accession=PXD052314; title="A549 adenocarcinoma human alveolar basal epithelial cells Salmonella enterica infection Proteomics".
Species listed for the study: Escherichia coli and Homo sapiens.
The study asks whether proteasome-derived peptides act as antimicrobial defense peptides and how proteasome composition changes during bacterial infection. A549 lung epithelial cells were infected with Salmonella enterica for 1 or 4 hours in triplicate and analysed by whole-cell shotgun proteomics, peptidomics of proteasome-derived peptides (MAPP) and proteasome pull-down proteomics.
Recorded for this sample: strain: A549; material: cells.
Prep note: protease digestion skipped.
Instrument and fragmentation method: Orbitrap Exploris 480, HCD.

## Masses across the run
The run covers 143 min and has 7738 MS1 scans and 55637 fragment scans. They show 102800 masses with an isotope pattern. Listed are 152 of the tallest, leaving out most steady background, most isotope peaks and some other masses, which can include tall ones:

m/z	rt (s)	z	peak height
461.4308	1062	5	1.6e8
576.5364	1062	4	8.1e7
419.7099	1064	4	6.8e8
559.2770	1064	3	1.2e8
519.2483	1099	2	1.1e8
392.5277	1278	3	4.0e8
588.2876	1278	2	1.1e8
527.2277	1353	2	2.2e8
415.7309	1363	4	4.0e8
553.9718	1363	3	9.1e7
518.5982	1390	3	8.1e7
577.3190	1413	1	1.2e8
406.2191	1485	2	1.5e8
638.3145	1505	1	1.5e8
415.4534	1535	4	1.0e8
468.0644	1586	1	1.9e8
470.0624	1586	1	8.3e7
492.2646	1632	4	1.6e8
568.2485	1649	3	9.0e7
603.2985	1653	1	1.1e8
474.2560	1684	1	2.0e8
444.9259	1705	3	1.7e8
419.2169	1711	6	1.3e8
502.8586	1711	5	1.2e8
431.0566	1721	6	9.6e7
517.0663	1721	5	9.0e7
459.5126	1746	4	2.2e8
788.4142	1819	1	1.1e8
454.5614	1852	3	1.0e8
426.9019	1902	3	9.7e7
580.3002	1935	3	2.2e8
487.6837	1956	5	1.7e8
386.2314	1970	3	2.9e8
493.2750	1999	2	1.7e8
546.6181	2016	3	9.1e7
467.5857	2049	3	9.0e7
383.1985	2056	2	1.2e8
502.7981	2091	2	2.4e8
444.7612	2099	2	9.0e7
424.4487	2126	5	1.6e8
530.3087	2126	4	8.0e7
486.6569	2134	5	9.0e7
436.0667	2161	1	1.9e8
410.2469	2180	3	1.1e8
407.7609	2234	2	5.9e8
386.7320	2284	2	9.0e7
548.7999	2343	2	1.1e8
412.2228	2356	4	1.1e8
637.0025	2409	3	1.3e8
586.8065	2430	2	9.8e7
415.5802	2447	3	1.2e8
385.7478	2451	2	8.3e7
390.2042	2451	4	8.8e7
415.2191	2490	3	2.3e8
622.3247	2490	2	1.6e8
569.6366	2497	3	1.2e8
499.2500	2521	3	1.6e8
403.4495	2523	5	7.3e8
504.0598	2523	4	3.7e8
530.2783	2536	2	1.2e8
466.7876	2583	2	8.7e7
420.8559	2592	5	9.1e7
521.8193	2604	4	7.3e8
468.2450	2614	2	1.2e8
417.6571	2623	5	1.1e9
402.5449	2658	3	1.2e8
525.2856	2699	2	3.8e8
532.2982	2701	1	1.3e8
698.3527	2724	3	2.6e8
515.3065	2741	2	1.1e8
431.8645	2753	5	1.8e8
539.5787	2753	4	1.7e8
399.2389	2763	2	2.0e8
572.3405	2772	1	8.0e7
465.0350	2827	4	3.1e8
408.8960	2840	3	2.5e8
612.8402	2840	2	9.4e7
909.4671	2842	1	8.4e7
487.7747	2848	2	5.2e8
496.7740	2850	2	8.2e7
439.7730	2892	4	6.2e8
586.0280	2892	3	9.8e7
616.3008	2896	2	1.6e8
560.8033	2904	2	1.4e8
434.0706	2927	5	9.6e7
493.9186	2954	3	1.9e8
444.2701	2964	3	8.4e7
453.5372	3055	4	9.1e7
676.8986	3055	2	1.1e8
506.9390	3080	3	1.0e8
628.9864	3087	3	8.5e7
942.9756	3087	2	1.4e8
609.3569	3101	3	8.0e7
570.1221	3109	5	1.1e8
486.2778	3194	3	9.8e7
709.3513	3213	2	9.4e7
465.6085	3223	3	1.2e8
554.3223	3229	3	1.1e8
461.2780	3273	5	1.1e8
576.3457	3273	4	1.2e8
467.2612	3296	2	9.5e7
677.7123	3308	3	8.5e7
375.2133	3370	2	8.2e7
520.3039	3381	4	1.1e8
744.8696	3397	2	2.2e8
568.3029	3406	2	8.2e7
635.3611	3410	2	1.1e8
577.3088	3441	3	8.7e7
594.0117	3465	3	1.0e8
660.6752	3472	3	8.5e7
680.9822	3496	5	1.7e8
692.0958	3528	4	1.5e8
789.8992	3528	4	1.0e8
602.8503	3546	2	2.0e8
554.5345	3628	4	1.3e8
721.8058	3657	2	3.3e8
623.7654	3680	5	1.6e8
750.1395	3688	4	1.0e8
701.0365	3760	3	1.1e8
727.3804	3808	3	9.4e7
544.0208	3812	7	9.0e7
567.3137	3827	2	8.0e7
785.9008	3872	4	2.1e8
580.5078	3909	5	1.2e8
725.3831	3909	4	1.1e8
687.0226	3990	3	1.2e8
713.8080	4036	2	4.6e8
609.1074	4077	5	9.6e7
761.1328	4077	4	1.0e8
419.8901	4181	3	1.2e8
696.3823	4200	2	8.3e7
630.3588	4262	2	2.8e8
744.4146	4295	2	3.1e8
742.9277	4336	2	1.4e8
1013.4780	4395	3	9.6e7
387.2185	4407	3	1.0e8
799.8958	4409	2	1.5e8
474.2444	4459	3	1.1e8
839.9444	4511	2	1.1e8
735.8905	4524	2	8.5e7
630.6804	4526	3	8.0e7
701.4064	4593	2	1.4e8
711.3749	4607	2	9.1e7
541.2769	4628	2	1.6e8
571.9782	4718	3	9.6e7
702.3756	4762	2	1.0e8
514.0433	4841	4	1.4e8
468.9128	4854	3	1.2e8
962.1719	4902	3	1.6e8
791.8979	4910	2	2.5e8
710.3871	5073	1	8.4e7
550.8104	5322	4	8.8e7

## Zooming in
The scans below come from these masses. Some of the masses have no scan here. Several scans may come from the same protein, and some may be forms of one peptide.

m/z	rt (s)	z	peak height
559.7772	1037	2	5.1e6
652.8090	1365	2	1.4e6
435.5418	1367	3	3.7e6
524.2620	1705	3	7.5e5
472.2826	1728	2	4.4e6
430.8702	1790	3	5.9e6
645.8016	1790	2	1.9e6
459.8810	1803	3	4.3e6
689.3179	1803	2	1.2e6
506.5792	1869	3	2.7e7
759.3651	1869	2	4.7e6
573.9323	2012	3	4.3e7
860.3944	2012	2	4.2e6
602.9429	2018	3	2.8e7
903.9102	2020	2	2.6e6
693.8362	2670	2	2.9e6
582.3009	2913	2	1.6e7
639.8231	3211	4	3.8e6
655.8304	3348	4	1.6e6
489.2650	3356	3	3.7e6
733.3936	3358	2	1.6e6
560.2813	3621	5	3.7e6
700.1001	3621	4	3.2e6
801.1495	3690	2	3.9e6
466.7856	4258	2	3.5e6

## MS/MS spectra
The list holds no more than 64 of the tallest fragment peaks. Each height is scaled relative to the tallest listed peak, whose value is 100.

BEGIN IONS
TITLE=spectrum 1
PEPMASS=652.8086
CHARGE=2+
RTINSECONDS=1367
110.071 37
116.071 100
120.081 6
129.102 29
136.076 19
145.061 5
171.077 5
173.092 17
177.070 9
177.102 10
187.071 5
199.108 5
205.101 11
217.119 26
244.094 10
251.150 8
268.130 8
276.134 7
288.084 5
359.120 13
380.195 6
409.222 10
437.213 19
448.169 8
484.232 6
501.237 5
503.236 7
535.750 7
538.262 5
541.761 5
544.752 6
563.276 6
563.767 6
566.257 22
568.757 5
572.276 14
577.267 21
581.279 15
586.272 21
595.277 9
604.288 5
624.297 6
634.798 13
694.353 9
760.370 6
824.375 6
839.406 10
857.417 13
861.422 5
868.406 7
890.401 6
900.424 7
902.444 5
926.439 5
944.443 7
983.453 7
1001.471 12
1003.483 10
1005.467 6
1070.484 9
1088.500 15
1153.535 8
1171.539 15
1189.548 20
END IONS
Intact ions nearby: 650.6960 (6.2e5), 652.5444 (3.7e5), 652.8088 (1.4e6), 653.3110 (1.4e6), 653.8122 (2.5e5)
Fragment annotation:
| m/z | ion |
|---|---|
| 110.071 | immonium H |
| 116.071 | y1+ |
| 136.076 | immonium Y |
| 145.061 | internal SG |
| 187.071 | b2+ |
| 199.108 | y2-H2O+ |
| 217.119 | y2+ |
| 251.150 | internal LH |
| 380.195 | internal LHE |
| 409.222 | a4+ |
| 437.213 | b4+ |
| 501.237 | b9++ |
| 503.236 | y9++ |
| 535.750 | b10-H2O++ |
| 538.262 | a5+ |
| 544.752 | b10++ |
| 566.257 | b5+ |
| 586.272 | b11-H2O++ |
| 595.277 | b11++ |
| 694.353 | b6+ |
| 839.406 | b7-H2O+ |
| 857.417 | b7+ |
| 868.406 | y8+ |
| 926.439 | b8-H2O+ |
| 944.443 | b8+ |
| 983.453 | b9-H2O+ |
| 1001.471 | b9+ |
| 1005.467 | y9+ |
| 1070.484 | b10-H2O+ |
| 1088.500 | b10+ |
| 1171.539 | b11-H2O+ |
| 1189.548 | b11+ |
What it could be:
1. ADLHEKYSGSTP [0.99]
Protein: Proteasome subunit beta type-5 (PSMB5, P28074)

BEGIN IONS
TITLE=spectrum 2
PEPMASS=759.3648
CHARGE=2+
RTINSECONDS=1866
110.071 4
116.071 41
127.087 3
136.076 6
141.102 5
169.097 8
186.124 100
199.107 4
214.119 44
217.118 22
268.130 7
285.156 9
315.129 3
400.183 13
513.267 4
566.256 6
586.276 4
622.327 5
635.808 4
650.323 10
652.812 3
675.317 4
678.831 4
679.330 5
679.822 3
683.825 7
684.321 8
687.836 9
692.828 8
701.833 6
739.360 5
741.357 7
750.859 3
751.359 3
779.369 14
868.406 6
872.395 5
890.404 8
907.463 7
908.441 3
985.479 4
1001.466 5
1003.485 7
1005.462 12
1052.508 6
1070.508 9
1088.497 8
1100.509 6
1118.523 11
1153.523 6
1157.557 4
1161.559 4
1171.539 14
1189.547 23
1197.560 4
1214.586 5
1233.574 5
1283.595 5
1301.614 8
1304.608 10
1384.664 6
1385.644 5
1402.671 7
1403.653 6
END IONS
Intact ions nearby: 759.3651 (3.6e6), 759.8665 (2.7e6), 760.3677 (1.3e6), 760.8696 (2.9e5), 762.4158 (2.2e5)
Relative to scan 1, this peptide measures about 213.11 Da heavier. Recurring here: that scan's y1+, y2+, y8+ and y9+. Moved by the same mass: scan 1's b2+ to 400.183 (b4+ here), b4+ to 650.323 (b6+ here), b5+ to 779.369 (b7+ here), b6+ to 907.463 (b8+ here), b8+ to 1157.557 (b10+ here).
Fragment annotation:
| m/z | ion |
|---|---|
| 110.071 | immonium H |
| 116.071 | y1+ |
| 136.076 | immonium Y |
| 186.124 | a2+ |
| 199.107 | y2-H2O+ |
| 214.119 | b2+ |
| 217.118 | y2+ |
| 268.130 | b3-NH3+ |
| 285.156 | b3+ |
| 400.183 | b4+ |
| 513.267 | b5+ |
| 622.327 | a6+ |
| 650.323 | b6+ |
| 652.812 | y12++ |
| 692.828 | b13-H2O++ |
| 701.833 | b13++ |
| 739.360 | y7+ |
| 750.859 | precursor-NH3++ |
| 751.359 | precursor-NH3++ M+1 |
| 779.369 | b7+ |
| 868.406 | y8+ |
| 907.463 | b8+ |
| 1005.462 | y9+ |
| 1052.508 | b9-H2O+ |
| 1157.557 | b10+ |
| 1197.560 | b11-NH3+ |
| 1214.586 | b11+ |
| 1233.574 | y11+ |
| 1283.595 | b12-H2O+ |
| 1301.614 | b12+ |
| 1304.608 | y12+ |
| 1385.644 | b13-NH3+ |
| 1402.671 | b13+ |
What it could be:
1. NVADLHEKYSGSTP [0.99]
Protein: Proteasome subunit beta type-5 (PSMB5, P28074)

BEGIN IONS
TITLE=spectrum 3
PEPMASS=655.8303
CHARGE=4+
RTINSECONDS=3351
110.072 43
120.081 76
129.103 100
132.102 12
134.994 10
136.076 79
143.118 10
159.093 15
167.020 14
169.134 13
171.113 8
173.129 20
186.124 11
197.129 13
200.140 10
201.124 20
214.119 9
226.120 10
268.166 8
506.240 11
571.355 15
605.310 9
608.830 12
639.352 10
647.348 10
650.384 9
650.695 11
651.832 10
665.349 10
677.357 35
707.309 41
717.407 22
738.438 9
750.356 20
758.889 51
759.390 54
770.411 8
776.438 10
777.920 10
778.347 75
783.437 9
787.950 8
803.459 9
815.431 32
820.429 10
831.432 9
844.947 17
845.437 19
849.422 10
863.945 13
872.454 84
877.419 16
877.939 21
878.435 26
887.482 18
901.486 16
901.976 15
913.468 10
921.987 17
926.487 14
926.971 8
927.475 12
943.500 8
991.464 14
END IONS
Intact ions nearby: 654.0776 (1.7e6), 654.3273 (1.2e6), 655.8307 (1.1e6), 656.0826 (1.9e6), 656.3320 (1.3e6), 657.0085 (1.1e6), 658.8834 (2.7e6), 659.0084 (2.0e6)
Fragment annotation:
| m/z | ion |
|---|---|
| 110.072 | immonium H |
| 136.076 | immonium Y |
| 143.118 | internal AV-CO |
| 159.093 | immonium W |
| 171.113 | internal AV |
| 186.124 | internal VN-CO |
| 214.119 | internal VN |
| 506.240 | b4+ |
| 608.830 | y10++ |
| 677.357 | y11++ |
| 707.309 | b7+ |
| 717.407 | y6+ |
| 750.356 | a8+ |
| 758.889 | y12++ |
| 759.390 | y12++ M+1 |
| 778.347 | b8+ |
| 815.431 | y13++ |
| 849.422 | a9+ |
| 863.945 | y14-NH3++ |
| 872.454 | y14++ |
| 877.419 | b9+ |
| 913.468 | y15-NH3++ |
| 921.987 | y15++ |
| 991.464 | b10+ |
What it could be:
1. RDAYSGGAVNLYHVREDGWIRVS [0.90]
Protein: Proteasome subunit beta type-5 (PSMB5, P28074)

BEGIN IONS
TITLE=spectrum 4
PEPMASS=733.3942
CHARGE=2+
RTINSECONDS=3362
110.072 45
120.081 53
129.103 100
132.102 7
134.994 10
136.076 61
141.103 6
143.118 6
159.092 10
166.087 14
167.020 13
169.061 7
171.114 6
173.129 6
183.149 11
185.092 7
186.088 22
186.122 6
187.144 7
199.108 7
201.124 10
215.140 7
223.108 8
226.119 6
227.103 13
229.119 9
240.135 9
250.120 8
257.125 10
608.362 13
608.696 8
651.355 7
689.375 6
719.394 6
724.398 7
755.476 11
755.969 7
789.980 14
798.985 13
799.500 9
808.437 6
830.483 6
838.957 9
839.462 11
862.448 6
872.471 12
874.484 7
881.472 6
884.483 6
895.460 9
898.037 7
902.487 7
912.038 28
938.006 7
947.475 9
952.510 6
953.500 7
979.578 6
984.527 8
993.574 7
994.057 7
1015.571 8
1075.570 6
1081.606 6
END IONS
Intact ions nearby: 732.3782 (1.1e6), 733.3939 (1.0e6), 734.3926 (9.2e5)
Fragment annotation:
| m/z | ion |
|---|---|
| 120.081 | immonium F |
| 166.087 | y1+ |
| 169.061 | b2-NH3+ |
| 186.088 | b2+ |
| 223.108 | y2+ |
| 257.125 | b3+ |
| 839.462 | y7+ |
| 884.483 | b8-H2O+ |
| 902.487 | b8+ |
| 1015.571 | b9+ |
| 1081.606 | y9+ |
What it could be:
1. ANAQKNKFLIDGF [0.99]
Protein: UMP-CMP kinase (CMPK1, P30085)

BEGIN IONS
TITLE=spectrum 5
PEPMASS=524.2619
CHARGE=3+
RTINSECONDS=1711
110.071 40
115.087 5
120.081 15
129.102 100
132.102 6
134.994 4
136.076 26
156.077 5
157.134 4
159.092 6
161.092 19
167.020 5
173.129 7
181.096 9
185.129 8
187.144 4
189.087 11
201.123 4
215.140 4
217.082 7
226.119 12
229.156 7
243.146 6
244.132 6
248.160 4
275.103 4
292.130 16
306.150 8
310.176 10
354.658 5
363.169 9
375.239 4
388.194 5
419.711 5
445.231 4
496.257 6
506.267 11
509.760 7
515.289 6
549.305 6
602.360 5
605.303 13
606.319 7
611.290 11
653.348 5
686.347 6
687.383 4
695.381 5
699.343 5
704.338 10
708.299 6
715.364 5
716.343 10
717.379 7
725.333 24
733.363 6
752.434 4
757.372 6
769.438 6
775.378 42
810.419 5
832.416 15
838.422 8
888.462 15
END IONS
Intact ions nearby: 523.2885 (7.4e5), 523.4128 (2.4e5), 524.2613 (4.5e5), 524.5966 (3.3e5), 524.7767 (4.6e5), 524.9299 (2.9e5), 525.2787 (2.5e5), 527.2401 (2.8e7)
Fragment annotation:
| m/z | ion |
|---|---|
| 159.092 | immonium W |
| 248.160 | y2+ |
| 306.150 | b5++ |
| 354.658 | b6-NH3++ |
| 363.169 | b6++ |
| 419.711 | b7++ |
| 496.257 | b4+ |
| 605.303 | y5+ |
| 611.290 | b5+ |
| 708.299 | b6-NH3+ |
| 716.343 | y6-NH3+ |
| 725.333 | b6+ |
| 733.363 | y6+ |
| 810.419 | a7+ |
| 838.422 | b7+ |
What it could be:
1. PRNQDNLQGWNKT [0.99]
Protein: UMP-CMP kinase (CMPK1, P30085)

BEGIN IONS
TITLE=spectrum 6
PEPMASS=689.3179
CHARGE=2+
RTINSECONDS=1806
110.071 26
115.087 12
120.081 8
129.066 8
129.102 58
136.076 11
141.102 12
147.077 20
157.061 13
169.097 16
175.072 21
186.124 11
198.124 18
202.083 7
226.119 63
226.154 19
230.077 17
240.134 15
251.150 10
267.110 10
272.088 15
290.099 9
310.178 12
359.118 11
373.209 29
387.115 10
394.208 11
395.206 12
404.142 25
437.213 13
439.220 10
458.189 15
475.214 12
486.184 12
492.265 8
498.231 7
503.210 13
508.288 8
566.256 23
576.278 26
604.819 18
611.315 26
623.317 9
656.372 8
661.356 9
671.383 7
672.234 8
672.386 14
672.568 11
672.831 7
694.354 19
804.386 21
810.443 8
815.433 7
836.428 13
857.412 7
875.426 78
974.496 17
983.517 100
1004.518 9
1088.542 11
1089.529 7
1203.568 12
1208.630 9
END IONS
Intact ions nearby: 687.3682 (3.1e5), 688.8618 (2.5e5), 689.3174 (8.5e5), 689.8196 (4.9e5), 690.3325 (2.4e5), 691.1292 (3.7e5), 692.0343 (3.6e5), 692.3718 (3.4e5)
Fragment annotation:
| m/z | ion |
|---|---|
| 110.071 | immonium H |
| 136.076 | immonium Y |
| 147.077 | a2+ |
| 157.061 | b2-H2O+ |
| 175.072 | b2+ |
| 272.088 | b3-H2O+ |
| 290.099 | b3+ |
| 310.178 | y2+ |
| 387.115 | b4-NH3+ |
| 395.206 | internal HEK |
| 404.142 | b4+ |
| 437.213 | internal ADLH |
| 439.220 | y3+ |
| 475.214 | a5+ |
| 486.184 | b5-NH3+ |
| 503.210 | b5+ |
| 508.288 | internal LHEK |
| 576.278 | y4+ |
| 804.386 | y6+ |
| 857.412 | y7-H2O+ |
| 875.426 | y7+ |
| 974.496 | y8+ |
| 1088.542 | y9+ |
| 1203.568 | y10+ |
What it could be:
1. SSDNVADLHEKY [0.99]
Protein: Proteasome subunit beta type-5 (PSMB5, P28074)

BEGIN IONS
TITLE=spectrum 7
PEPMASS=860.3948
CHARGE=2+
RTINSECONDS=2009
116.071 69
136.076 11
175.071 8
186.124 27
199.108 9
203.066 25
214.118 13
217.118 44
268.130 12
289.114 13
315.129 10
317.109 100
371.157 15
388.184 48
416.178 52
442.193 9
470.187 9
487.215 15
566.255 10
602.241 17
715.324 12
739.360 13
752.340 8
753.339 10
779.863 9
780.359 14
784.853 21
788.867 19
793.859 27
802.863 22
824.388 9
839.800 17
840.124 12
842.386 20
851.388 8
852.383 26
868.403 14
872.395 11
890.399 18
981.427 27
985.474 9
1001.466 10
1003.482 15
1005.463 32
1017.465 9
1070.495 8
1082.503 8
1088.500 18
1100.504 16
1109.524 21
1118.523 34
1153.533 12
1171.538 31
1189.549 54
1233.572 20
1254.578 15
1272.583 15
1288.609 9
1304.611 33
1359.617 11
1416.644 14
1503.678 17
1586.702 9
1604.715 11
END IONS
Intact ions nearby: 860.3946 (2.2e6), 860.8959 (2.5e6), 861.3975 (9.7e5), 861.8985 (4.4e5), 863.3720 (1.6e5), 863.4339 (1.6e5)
Against scan 2, the neutral mass is about 202.06 Da heavier. Recurring here: that scan's y1+, y2+, y7+, y8+, y9+, y11+ and y12+. Moved by the same mass: scan 2's b2+ to 416.178 (b4+ here), b3+ to 487.215 (b5+ here), b4+ to 602.241 (b6+ here), b5+ to 715.324 (b7+ here), b6+ to 852.383 (b8+ here).
Fragment annotation:
| m/z | ion |
|---|---|
| 116.071 | y1+ |
| 136.076 | immonium Y |
| 175.071 | a2+ |
| 186.124 | internal NV-CO |
| 199.108 | y2-H2O+ |
| 203.066 | b2+ |
| 214.118 | internal NV |
| 217.118 | y2+ |
| 289.114 | a3+ |
| 317.109 | b3+ |
| 388.184 | a4+ |
| 416.178 | b4+ |
| 470.187 | b5-NH3+ |
| 487.215 | b5+ |
| 602.241 | b6+ |
| 715.324 | b7+ |
| 739.360 | y7+ |
| 752.340 | b14++ |
| 793.859 | b15-H2O++ |
| 802.863 | b15++ |
| 824.388 | a8+ |
| 851.388 | precursor-H2O++ |
| 852.383 | b8+ |
| 868.403 | y8+ |
| 981.427 | b9+ |
| 1005.463 | y9+ |
| 1109.524 | b10+ |
| 1233.572 | y11+ |
| 1254.578 | b11-H2O+ |
| 1272.583 | b11+ |
| 1304.611 | y12+ |
| 1359.617 | b12+ |
| 1416.644 | b13+ |
| 1503.678 | b14+ |
| 1586.702 | b15-H2O+ |
| 1604.715 | b15+ |
What it could be:
1. SDNVADLHEKYSGSTP [0.99]
Protein: Proteasome subunit beta type-5 (PSMB5, P28074)

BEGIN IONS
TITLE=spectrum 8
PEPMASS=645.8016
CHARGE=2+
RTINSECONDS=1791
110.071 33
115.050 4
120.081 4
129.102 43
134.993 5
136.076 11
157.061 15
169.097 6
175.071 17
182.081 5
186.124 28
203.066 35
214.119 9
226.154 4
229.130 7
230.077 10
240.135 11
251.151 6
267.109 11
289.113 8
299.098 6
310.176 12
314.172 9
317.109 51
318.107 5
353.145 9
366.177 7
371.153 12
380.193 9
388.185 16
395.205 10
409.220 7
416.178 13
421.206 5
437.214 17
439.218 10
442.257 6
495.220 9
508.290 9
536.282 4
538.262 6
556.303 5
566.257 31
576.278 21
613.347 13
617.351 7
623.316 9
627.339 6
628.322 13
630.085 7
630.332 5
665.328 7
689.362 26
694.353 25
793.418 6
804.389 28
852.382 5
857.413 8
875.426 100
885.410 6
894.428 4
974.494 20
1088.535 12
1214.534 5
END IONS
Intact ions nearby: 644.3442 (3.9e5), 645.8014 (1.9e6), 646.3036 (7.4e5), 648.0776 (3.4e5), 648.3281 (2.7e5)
Against scan 6, this peptide measures about 87.03 Da lighter. Shared peaks include that scan's y2+, y3+, y4+, y6+, y7+, y8+ and y9+. Moved by the same mass: that scan's b3+ to 203.066 (b2+ here), b4+ to 317.109 (b3+ here), b5+ to 416.178 (b4+ here).
Fragment annotation:
| m/z | ion |
|---|---|
| 110.071 | immonium H |
| 136.076 | immonium Y |
| 175.071 | a2+ |
| 182.081 | y1+ |
| 186.124 | internal NV-CO |
| 203.066 | b2+ |
| 214.119 | internal NV |
| 230.077 | internal DN |
| 251.151 | internal LH |
| 267.109 | internal HE |
| 289.113 | a3+ |
| 299.098 | b3-H2O+ |
| 310.176 | y2+ |
| 317.109 | b3+ |
| 366.177 | internal DLH |
| 380.193 | internal LHE |
| 388.185 | a4+ |
| 395.205 | internal HEK |
| 416.178 | b4+ |
| 421.206 | y3-H2O+ |
| 437.214 | internal ADLH |
| 439.218 | y3+ |
| 495.220 | internal DLHE |
| 508.290 | internal LHEK |
| 576.278 | y4+ |
| 689.362 | y5+ |
| 804.389 | y6+ |
| 852.382 | b8+ |
| 857.413 | y7-H2O+ |
| 875.426 | y7+ |
| 974.494 | y8+ |
| 1088.535 | y9+ |
What it could be:
1. SDNVADLHEKY [0.99]
Protein: Proteasome subunit beta type-5 (PSMB5, P28074)

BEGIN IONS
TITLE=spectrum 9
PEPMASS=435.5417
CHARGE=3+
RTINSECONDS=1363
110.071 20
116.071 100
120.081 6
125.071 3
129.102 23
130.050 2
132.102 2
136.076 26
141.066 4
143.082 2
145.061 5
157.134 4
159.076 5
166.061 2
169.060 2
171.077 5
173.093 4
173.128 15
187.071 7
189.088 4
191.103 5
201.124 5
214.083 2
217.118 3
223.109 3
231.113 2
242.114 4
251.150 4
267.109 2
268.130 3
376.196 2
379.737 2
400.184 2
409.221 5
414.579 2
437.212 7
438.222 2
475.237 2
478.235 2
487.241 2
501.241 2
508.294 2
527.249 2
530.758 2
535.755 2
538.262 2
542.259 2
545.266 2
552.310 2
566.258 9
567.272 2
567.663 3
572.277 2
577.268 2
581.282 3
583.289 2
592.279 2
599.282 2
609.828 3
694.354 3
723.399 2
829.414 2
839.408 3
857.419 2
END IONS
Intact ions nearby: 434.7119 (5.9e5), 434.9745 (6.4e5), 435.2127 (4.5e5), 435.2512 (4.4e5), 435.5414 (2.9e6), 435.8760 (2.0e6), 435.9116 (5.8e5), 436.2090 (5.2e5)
The same neutral mass as scan 1, at another charge and at about the same time. The peaks in common include that scan's b2+, b4+, b5+, b6+, b7+, b9++, y1+ and y2+.
Fragment annotation:
| m/z | ion |
|---|---|
| 110.071 | immonium H |
| 116.071 | y1+ |
| 136.076 | immonium Y |
| 145.061 | internal SG |
| 159.076 | a2+ |
| 169.060 | b2-H2O+ |
| 171.077 | internal ST-H2O |
| 187.071 | b2+ |
| 189.088 | internal ST |
| 217.118 | y2+ |
| 251.150 | internal LH |
| 267.109 | internal HE |
| 409.221 | a4+ |
| 437.212 | b4+ |
| 501.241 | b9++ |
| 535.755 | b10-H2O++ |
| 538.262 | a5+ |
| 566.258 | b5+ |
| 694.354 | b6+ |
| 839.408 | b7-H2O+ |
| 857.419 | b7+ |
What it could be:
1. ADLHEKYSGSTP [0.99]
Protein: Proteasome subunit beta type-5 (PSMB5, P28074)

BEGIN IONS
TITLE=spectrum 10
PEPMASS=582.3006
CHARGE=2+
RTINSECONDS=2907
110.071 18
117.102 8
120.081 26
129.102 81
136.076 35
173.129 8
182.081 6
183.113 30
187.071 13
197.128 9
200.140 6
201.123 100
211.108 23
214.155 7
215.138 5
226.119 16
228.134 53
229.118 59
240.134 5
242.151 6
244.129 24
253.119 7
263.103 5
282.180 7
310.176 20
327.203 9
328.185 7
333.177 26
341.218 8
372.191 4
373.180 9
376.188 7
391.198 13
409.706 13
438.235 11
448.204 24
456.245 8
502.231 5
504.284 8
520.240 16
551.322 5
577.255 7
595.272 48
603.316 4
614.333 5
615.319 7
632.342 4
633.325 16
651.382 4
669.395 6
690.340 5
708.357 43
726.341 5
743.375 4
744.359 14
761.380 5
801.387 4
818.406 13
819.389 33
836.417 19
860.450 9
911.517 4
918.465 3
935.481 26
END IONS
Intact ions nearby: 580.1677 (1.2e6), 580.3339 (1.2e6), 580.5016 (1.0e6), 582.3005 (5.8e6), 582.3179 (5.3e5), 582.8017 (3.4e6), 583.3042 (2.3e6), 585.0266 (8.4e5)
Fragment annotation:
| m/z | ion |
|---|---|
| 120.081 | immonium F |
| 187.071 | y2-H2O+ |
| 200.140 | internal VQ-CO |
| 201.123 | a2+ |
| 211.108 | b2-H2O+ |
| 214.155 | internal QI-CO |
| 228.134 | internal VQ |
| 229.118 | b2+ |
| 242.151 | internal QI |
| 244.129 | internal DK |
| 263.103 | internal FD |
| 310.176 | b3-H2O+ |
| 327.203 | internal VVQ |
| 328.185 | b3+ |
| 333.177 | y3+ |
| 341.218 | internal VQI |
| 376.188 | internal IFD |
| 391.198 | internal FDK |
| 409.706 | y7-H2O++ |
| 438.235 | b4-H2O+ |
| 448.204 | y4+ |
| 456.245 | b4+ |
| 504.284 | internal IFDK |
| 520.240 | internal FDKE |
| 551.322 | b5-H2O+ |
| 595.272 | y5+ |
| 690.340 | y6-H2O+ |
| 708.357 | y6+ |
| 818.406 | y7-H2O+ |
| 819.389 | y7-NH3+ |
| 836.417 | y7+ |
| 918.465 | y8-NH3+ |
| 935.481 | y8+ |
What it could be:
1. EVVQIFDKEG [0.99]
Protein: UMP-CMP kinase (CMPK1, P30085)

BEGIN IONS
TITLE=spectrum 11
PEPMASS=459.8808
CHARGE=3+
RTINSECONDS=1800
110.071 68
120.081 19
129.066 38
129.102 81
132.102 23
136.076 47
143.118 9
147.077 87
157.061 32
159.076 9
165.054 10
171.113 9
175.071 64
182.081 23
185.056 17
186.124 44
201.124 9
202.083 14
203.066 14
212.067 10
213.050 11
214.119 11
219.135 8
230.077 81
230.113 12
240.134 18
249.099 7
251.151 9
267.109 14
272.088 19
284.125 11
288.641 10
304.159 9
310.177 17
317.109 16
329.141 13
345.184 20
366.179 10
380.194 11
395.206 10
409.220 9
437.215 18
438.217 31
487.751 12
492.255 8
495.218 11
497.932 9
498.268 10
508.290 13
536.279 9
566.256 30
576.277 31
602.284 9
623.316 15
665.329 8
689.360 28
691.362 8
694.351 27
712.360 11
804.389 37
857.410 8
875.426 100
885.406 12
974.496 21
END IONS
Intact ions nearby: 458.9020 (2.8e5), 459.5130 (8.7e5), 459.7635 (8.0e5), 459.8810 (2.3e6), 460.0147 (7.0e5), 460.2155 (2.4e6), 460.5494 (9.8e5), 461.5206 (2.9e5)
Same neutral mass as scan 6, at another charge and at about the same time. Recurring here: scan 6's b2+, y2+, y4+, y6+, y7+ and y8+.
Fragment annotation:
| m/z | ion |
|---|---|
| 110.071 | immonium H |
| 136.076 | immonium Y |
| 143.118 | internal VA-CO |
| 147.077 | a2+ |
| 157.061 | b2-H2O+ |
| 171.113 | internal VA |
| 175.071 | b2+ |
| 182.081 | y1+ |
| 185.056 | internal SD-H2O |
| 186.124 | internal NV-CO |
| 202.083 | internal DN-CO |
| 203.066 | internal SD |
| 214.119 | internal NV |
| 230.077 | internal DN |
| 249.099 | internal HE-H2O |
| 251.151 | internal LH |
| 267.109 | internal HE |
| 272.088 | b3-H2O+ |
| 288.641 | y4++ |
| 310.177 | y2+ |
| 317.109 | internal SDN |
| 345.184 | y5++ |
| 366.179 | internal DLH |
| 380.194 | internal LHE |
| 395.206 | internal HEK |
| 437.215 | internal ADLH |
| 438.217 | y7++ |
| 487.751 | y8++ |
| 495.218 | internal DLHE |
| 508.290 | internal LHEK |
| 576.277 | y4+ |
| 602.284 | y10++ |
| 689.360 | y5+ |
| 804.389 | y6+ |
| 857.410 | y7-H2O+ |
| 875.426 | y7+ |
| 974.496 | y8+ |
What it could be:
1. SSDNVADLHEKY [0.99]
Protein: Proteasome subunit beta type-5 (PSMB5, P28074)

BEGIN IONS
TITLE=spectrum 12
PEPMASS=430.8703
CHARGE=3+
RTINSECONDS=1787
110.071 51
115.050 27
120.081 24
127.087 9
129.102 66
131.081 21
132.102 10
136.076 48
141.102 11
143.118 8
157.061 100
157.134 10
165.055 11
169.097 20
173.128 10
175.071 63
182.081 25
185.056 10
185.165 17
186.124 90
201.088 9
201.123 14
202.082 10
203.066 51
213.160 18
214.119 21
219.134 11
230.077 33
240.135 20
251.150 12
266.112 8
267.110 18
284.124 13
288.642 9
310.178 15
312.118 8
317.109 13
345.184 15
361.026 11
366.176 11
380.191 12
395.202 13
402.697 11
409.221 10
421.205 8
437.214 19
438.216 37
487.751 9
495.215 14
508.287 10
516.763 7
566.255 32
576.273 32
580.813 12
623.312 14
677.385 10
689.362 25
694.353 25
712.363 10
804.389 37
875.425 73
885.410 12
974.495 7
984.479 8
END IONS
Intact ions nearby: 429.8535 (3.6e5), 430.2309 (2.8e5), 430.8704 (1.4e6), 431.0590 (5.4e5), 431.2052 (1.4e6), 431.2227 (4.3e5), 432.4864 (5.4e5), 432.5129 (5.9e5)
The same neutral mass as scan 8, at another charge and at about the same time. Recurring here: scan 8's b3+, y1+, y2+, y4+, y5+, y6+, y7+ and y8+.
Fragment annotation:
| m/z | ion |
|---|---|
| 110.071 | immonium H |
| 136.076 | immonium Y |
| 175.071 | a2+ |
| 182.081 | y1+ |
| 185.056 | b2-H2O+ |
| 203.066 | b2+ |
| 288.642 | y4++ |
| 310.178 | y2+ |
| 317.109 | b3+ |
| 345.184 | y5++ |
| 366.176 | internal DLH |
| 380.191 | internal LHE |
| 395.202 | internal HEK |
| 402.697 | y6++ |
| 421.205 | y3-H2O+ |
| 437.214 | internal ADLH |
| 438.216 | y7++ |
| 487.751 | y8++ |
| 508.287 | internal LHEK |
| 576.273 | y4+ |
| 689.362 | y5+ |
| 804.389 | y6+ |
| 875.425 | y7+ |
| 974.495 | y8+ |
What it could be:
1. SDNVADLHEKY [0.99]
Protein: Proteasome subunit beta type-5 (PSMB5, P28074)

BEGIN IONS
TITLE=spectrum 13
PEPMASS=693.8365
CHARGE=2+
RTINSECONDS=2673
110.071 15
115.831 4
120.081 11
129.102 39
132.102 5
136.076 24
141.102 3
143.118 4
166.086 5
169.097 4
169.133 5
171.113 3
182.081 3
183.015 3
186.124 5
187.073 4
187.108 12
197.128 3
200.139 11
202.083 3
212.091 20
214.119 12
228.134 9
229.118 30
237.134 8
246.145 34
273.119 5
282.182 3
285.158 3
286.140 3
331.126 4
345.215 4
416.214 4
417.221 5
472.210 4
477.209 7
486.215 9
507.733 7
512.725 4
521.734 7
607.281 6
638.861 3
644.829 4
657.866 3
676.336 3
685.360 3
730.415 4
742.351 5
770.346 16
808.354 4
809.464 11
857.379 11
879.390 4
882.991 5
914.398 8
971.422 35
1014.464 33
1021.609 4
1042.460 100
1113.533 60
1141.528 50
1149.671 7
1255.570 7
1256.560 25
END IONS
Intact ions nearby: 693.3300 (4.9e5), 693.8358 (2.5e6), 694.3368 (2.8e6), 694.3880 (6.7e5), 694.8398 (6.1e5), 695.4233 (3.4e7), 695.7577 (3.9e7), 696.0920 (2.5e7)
Fragment annotation:
| m/z | ion |
|---|---|
| 132.102 | y1+ |
| 136.076 | immonium Y |
| 143.118 | internal AV-CO |
| 171.113 | internal AV |
| 186.124 | internal VN-CO |
| 187.073 | internal DA |
| 202.083 | internal SGG |
| 214.119 | internal VN |
| 228.134 | y2-H2O+ |
| 229.118 | y2-NH3+ |
| 246.145 | y2+ |
| 273.119 | internal SGGA |
| 285.158 | internal AVN |
| 345.215 | y3+ |
| 477.209 | b9-H2O++ |
| 486.215 | b9++ |
| 512.725 | b10-H2O++ |
| 521.734 | b10++ |
| 607.281 | b5+ |
| 742.351 | a6+ |
| 770.346 | b6+ |
| 857.379 | b7+ |
| 914.398 | b8+ |
| 971.422 | b9+ |
| 1014.464 | a10+ |
| 1042.460 | b10+ |
| 1113.533 | a11+ |
| 1141.528 | b11+ |
| 1255.570 | b12+ |
What it could be:
1. TYRDAYSGGAVNL [0.99]
Protein: Proteasome subunit beta type-5 (PSMB5, P28074)

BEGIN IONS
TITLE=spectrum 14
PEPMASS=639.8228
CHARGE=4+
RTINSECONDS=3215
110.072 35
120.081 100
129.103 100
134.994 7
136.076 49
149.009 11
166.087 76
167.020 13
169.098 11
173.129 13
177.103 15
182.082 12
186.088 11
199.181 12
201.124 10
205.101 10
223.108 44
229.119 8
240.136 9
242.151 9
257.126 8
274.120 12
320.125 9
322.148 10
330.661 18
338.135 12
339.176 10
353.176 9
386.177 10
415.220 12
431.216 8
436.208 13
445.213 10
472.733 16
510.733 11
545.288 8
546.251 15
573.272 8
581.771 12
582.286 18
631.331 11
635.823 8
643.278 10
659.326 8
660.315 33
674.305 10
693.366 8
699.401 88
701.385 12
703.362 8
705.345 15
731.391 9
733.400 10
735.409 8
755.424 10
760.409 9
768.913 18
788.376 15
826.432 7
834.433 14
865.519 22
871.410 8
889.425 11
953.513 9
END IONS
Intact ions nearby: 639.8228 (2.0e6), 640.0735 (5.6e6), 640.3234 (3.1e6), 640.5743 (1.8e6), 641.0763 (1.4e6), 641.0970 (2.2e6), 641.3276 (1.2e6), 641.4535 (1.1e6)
Fragment annotation:
| m/z | ion |
|---|---|
| 120.081 | immonium F |
| 166.087 | y1+ |
| 186.088 | internal AN |
| 201.124 | internal ID-CO |
| 223.108 | y2+ |
| 229.119 | internal ID |
| 257.126 | internal AAN |
| 320.125 | y3-H2O+ |
| 322.148 | b5-NH3++ |
| 330.661 | b5++ |
| 338.135 | y3+ |
| 386.177 | b6-NH3++ |
| 436.208 | b7-H2O++ |
| 445.213 | b7++ |
| 510.733 | b8++ |
| 545.288 | b4+ |
| 546.251 | b9++ |
| 573.272 | b15+++ |
| 581.771 | b10++ |
| 660.315 | b5+ |
| 674.305 | b12++ |
| 693.366 | y6-H2O+ |
| 733.400 | y13++ |
| 760.409 | y14-NH3++ |
| 768.913 | y14++ |
| 788.376 | b6+ |
| 834.433 | y15++ |
| 871.410 | b7-H2O+ |
| 889.425 | b7+ |
| 953.513 | y8+ |
What it could be:
1. KREMDQTMAANAQKNKFLIDGF [0.99]
Protein: UMP-CMP kinase (CMPK1, P30085)

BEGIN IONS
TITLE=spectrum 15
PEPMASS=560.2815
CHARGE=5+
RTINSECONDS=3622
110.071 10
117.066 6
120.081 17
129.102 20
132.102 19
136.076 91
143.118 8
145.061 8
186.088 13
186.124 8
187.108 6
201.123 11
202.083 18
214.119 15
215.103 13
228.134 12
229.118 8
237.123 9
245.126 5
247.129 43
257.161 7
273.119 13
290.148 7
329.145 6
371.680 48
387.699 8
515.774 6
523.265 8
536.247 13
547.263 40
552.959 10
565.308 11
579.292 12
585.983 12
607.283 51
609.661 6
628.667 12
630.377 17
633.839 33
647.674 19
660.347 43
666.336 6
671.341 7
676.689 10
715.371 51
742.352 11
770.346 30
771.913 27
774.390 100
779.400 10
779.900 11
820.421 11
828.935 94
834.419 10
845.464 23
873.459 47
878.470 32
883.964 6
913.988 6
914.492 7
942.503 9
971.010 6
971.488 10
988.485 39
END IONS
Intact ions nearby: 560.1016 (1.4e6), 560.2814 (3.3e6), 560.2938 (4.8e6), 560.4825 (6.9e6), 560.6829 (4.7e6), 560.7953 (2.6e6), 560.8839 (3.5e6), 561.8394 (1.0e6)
Fragment annotation:
| m/z | ion |
|---|---|
| 110.071 | immonium H |
| 117.066 | internal SG-CO |
| 136.076 | immonium Y |
| 145.061 | internal SG |
| 186.088 | internal GGA |
| 186.124 | internal VN-CO |
| 202.083 | internal SGG |
| 214.119 | internal VN |
| 228.134 | internal NL |
| 237.123 | a2+ |
| 257.161 | y2-NH3+ |
| 273.119 | internal SGGA |
| 515.774 | y8++ |
| 536.247 | b4+ |
| 552.959 | y13+++ |
| 565.308 | y9++ |
| 579.292 | a5+ |
| 585.983 | y14+++ |
| 607.283 | b5+ |
| 609.661 | y15+++ |
| 628.667 | y16+++ |
| 630.377 | y5+ |
| 633.839 | y10++ |
| 647.674 | y17+++ |
| 676.689 | y18+++ |
| 715.371 | y11++ |
| 742.352 | b20+++ |
| 770.346 | b6+ |
| 771.913 | y12++ |
| 820.421 | y13-NH3++ |
| 828.935 | y13++ |
| 878.470 | y14++ |
| 913.988 | y15++ |
| 914.492 | y15++ M+1 |
| 942.503 | y16++ |
| 971.010 | y17++ |
What it could be:
1. TYRDAYSGGAVNLYHVREDGWIRV [0.99]
Protein: Proteasome subunit beta type-5 (PSMB5, P28074)

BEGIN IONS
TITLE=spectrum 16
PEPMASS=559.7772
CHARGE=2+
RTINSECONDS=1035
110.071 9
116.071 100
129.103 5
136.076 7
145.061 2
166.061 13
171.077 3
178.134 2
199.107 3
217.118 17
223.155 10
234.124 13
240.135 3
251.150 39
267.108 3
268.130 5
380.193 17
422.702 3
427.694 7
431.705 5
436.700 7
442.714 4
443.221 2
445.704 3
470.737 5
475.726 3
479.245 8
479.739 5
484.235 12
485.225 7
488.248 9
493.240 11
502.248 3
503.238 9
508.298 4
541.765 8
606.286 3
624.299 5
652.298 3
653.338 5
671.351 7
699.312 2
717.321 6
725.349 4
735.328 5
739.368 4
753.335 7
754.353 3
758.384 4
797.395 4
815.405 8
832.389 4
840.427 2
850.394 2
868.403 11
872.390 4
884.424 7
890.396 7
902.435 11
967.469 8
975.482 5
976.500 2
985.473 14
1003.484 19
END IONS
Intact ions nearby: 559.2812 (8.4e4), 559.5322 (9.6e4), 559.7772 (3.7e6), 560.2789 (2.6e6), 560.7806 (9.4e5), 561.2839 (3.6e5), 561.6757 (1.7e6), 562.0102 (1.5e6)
Against scan 1, the neutral mass is about 186.06 Da lighter. Recurring here: scan 1's y1+, y2+, y8+ and y9++. Shifted by that mass: scan 1's b4+ to 251.150 (b2+ here), b5+ to 380.193 (b3+ here), b7+ to 671.351 (b5+ here), b8+ to 758.384 (b6+ here), b9+ to 815.405 (b7+ here).
Fragment annotation:
| m/z | ion |
|---|---|
| 110.071 | immonium H |
| 116.071 | y1+ |
| 136.076 | immonium Y |
| 145.061 | internal SG |
| 199.107 | y2-H2O+ |
| 217.118 | y2+ |
| 223.155 | a2+ |
| 251.150 | b2+ |
| 267.108 | internal HE |
| 380.193 | b3+ |
| 442.714 | b8-H2O++ |
| 493.240 | b9-H2O++ |
| 502.248 | b9++ |
| 503.238 | y9++ |
| 653.338 | b5-H2O+ |
| 671.351 | b5+ |
| 739.368 | y7+ |
| 758.384 | b6+ |
| 797.395 | b7-H2O+ |
| 815.405 | b7+ |
| 850.394 | y8-H2O+ |
| 868.403 | y8+ |
| 884.424 | b8-H2O+ |
| 902.435 | b8+ |
| 985.473 | b9-H2O+ |
| 1003.484 | b9+ |
What it could be:
1. LHEKYSGSTP [0.99]
Protein: Proteasome subunit beta type-5 (PSMB5, P28074)

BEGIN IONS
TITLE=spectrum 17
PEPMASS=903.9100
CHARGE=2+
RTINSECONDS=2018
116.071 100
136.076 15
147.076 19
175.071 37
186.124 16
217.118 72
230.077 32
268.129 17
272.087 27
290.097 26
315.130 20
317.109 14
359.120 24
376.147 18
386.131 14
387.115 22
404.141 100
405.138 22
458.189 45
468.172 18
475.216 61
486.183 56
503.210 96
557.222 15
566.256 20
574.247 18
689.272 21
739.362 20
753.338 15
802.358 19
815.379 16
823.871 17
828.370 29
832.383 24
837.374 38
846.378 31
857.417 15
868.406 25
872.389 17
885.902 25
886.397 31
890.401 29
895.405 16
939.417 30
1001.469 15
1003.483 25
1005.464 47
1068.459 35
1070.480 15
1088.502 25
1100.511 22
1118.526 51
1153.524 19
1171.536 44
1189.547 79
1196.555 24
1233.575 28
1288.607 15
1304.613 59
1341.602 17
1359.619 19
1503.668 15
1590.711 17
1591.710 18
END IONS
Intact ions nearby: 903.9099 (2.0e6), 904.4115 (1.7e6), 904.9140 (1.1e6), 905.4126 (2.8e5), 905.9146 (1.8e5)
Against scan 7, this peptide measures about 87.03 Da heavier. The peaks in common include that scan's y1+, y2+, y7+, y8+, y9+, y11+ and y12+. Shifted by that mass: that scan's b2+ to 290.097 (b3+ here), b3+ to 404.141 (b4+ here), b4+ to 503.210 (b5+ here), b5+ to 574.247 (b6+ here), b6+ to 689.272 (b7+ here).
Fragment annotation:
| m/z | ion |
|---|---|
| 116.071 | y1+ |
| 136.076 | immonium Y |
| 147.076 | a2+ |
| 175.071 | b2+ |
| 217.118 | y2+ |
| 230.077 | internal DN |
| 272.087 | b3-H2O+ |
| 290.097 | b3+ |
| 317.109 | internal SDN |
| 376.147 | a4+ |
| 386.131 | b4-H2O+ |
| 387.115 | b4-NH3+ |
| 404.141 | b4+ |
| 475.216 | a5+ |
| 486.183 | b5-NH3+ |
| 503.210 | b5+ |
| 557.222 | b6-NH3+ |
| 574.247 | b6+ |
| 689.272 | b7+ |
| 739.362 | y7+ |
| 802.358 | b8+ |
| 837.374 | b16-H2O++ |
| 846.378 | b16++ |
| 868.406 | y8+ |
| 895.405 | precursor-NH3++ |
| 939.417 | b9+ |
| 1005.464 | y9+ |
| 1068.459 | b10+ |
| 1196.555 | b11+ |
| 1233.575 | y11+ |
| 1304.613 | y12+ |
| 1341.602 | b12-H2O+ |
| 1359.619 | b12+ |
| 1503.668 | b14+ |
| 1590.711 | b15+ |
| 1591.710 | b15+ M+1 |
What it could be:
1. SSDNVADLHEKYSGSTP [0.99]
Protein: Proteasome subunit beta type-5 (PSMB5, P28074)

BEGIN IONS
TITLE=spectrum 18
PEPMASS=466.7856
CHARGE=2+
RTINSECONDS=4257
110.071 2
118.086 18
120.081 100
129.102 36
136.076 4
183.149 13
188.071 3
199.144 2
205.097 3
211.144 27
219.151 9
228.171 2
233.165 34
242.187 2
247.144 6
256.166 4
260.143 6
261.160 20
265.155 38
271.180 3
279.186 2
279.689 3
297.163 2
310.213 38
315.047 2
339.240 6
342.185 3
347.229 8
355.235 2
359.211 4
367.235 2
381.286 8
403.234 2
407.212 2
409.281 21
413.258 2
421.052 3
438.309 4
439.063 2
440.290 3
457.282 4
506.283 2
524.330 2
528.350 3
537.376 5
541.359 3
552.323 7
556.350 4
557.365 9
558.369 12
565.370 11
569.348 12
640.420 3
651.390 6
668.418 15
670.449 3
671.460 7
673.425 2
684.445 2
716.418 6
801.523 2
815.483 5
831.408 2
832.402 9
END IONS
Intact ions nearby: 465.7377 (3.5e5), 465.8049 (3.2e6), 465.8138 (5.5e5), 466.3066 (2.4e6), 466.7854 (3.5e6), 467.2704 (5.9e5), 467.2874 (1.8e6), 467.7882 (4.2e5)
Fragment annotation:
| m/z | ion |
|---|---|
| 118.086 | y1+ |
| 120.081 | immonium F |
| 247.144 | y2-H2O+ |
| 260.143 | b2+ |
| 265.155 | y2+ |
| 310.213 | internal PLV |
| 339.240 | internal KPL |
| 409.281 | internal PLVV |
| 438.309 | internal KPLV |
| 552.323 | b5-NH3+ |
| 556.350 | internal PLVVF |
| 569.348 | b5+ |
| 640.420 | a6+ |
| 651.390 | b6-NH3+ |
| 668.418 | b6+ |
| 673.425 | y6+ |
| 801.523 | y7+ |
| 815.483 | b7+ |
What it could be:
1. MKPLVVFV [0.99]
Protein: UMP-CMP kinase (CMPK1, P30085)

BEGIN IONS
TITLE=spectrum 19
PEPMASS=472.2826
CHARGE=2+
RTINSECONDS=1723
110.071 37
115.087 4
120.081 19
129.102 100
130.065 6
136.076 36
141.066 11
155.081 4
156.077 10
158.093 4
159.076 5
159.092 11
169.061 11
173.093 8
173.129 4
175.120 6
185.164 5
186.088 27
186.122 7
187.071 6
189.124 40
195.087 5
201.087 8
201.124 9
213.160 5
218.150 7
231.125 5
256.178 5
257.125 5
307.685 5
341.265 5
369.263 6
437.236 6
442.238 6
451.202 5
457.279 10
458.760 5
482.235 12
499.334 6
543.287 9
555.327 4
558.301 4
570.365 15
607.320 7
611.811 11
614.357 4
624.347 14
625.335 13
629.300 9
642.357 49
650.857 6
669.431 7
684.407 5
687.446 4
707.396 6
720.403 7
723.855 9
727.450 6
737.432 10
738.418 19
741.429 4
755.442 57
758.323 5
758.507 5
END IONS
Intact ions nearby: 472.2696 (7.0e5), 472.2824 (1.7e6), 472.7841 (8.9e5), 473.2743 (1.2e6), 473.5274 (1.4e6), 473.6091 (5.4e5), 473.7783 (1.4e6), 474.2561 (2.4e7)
Fragment annotation:
| m/z | ion |
|---|---|
| 158.093 | a2+ |
| 169.061 | b2-NH3+ |
| 186.088 | b2+ |
| 189.124 | y2+ |
| 257.125 | b3+ |
| 442.238 | b5+ |
| 543.287 | b6+ |
| 624.347 | b7-H2O+ |
| 625.335 | b7-NH3+ |
| 642.357 | b7+ |
| 669.431 | y7-H2O+ |
| 687.446 | y7+ |
| 727.450 | a8+ |
| 737.432 | b8-H2O+ |
| 738.418 | b8-NH3+ |
| 755.442 | b8+ |
What it could be:
1. ANAGKTVIVA [0.99]
Protein: Thymidine kinase, cytosolic (TK1, P04183)

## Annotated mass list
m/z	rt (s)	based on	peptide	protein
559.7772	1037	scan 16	LHEKYSGSTP	PSMB5
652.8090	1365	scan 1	ADLHEKYSGSTP	PSMB5
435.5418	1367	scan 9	ADLHEKYSGSTP	PSMB5
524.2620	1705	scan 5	PRNQDNLQGWNKT	CMPK1
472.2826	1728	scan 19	ANAGKTVIVA	TK1
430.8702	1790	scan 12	SDNVADLHEKY	PSMB5
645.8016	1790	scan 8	SDNVADLHEKY	PSMB5
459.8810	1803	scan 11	SSDNVADLHEKY	PSMB5
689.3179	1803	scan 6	SSDNVADLHEKY	PSMB5
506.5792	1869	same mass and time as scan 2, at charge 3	NVADLHEKYSGSTP	PSMB5
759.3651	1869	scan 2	NVADLHEKYSGSTP	PSMB5
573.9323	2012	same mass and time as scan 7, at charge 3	SDNVADLHEKYSGSTP	PSMB5
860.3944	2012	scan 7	SDNVADLHEKYSGSTP	PSMB5
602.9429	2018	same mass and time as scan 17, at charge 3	SSDNVADLHEKYSGSTP	PSMB5
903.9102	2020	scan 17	SSDNVADLHEKYSGSTP	PSMB5
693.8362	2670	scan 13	TYRDAYSGGAVNL	PSMB5
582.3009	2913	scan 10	EVVQIFDKEG	CMPK1
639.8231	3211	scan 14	KREMDQTMAANAQKNKFLIDGF	CMPK1
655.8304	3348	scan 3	RDAYSGGAVNLYHVREDGWIRVS	PSMB5
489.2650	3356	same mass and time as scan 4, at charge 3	ANAQKNKFLIDGF	CMPK1
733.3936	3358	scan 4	ANAQKNKFLIDGF	CMPK1
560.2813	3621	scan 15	TYRDAYSGGAVNLYHVREDGWIRV	PSMB5
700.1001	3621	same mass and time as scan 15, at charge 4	TYRDAYSGGAVNLYHVREDGWIRV	PSMB5
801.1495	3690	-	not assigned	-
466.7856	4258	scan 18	MKPLVVFV	CMPK1

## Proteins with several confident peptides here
- Scans 1, 2, 3, 6, 7, 8, 9, 11, 12, 13, 15, 16 and 17: 10 peptides of Proteasome subunit beta type-5 (PSMB5, P28074). These scans cover residues 223-263 of its 263 residues.
- Scans 4, 5, 10, 14 and 18: 5 peptides of UMP-CMP kinase (CMPK1, P30085). These scans cover residues 1-8, 73-107 and 187-196 of its 196 residues.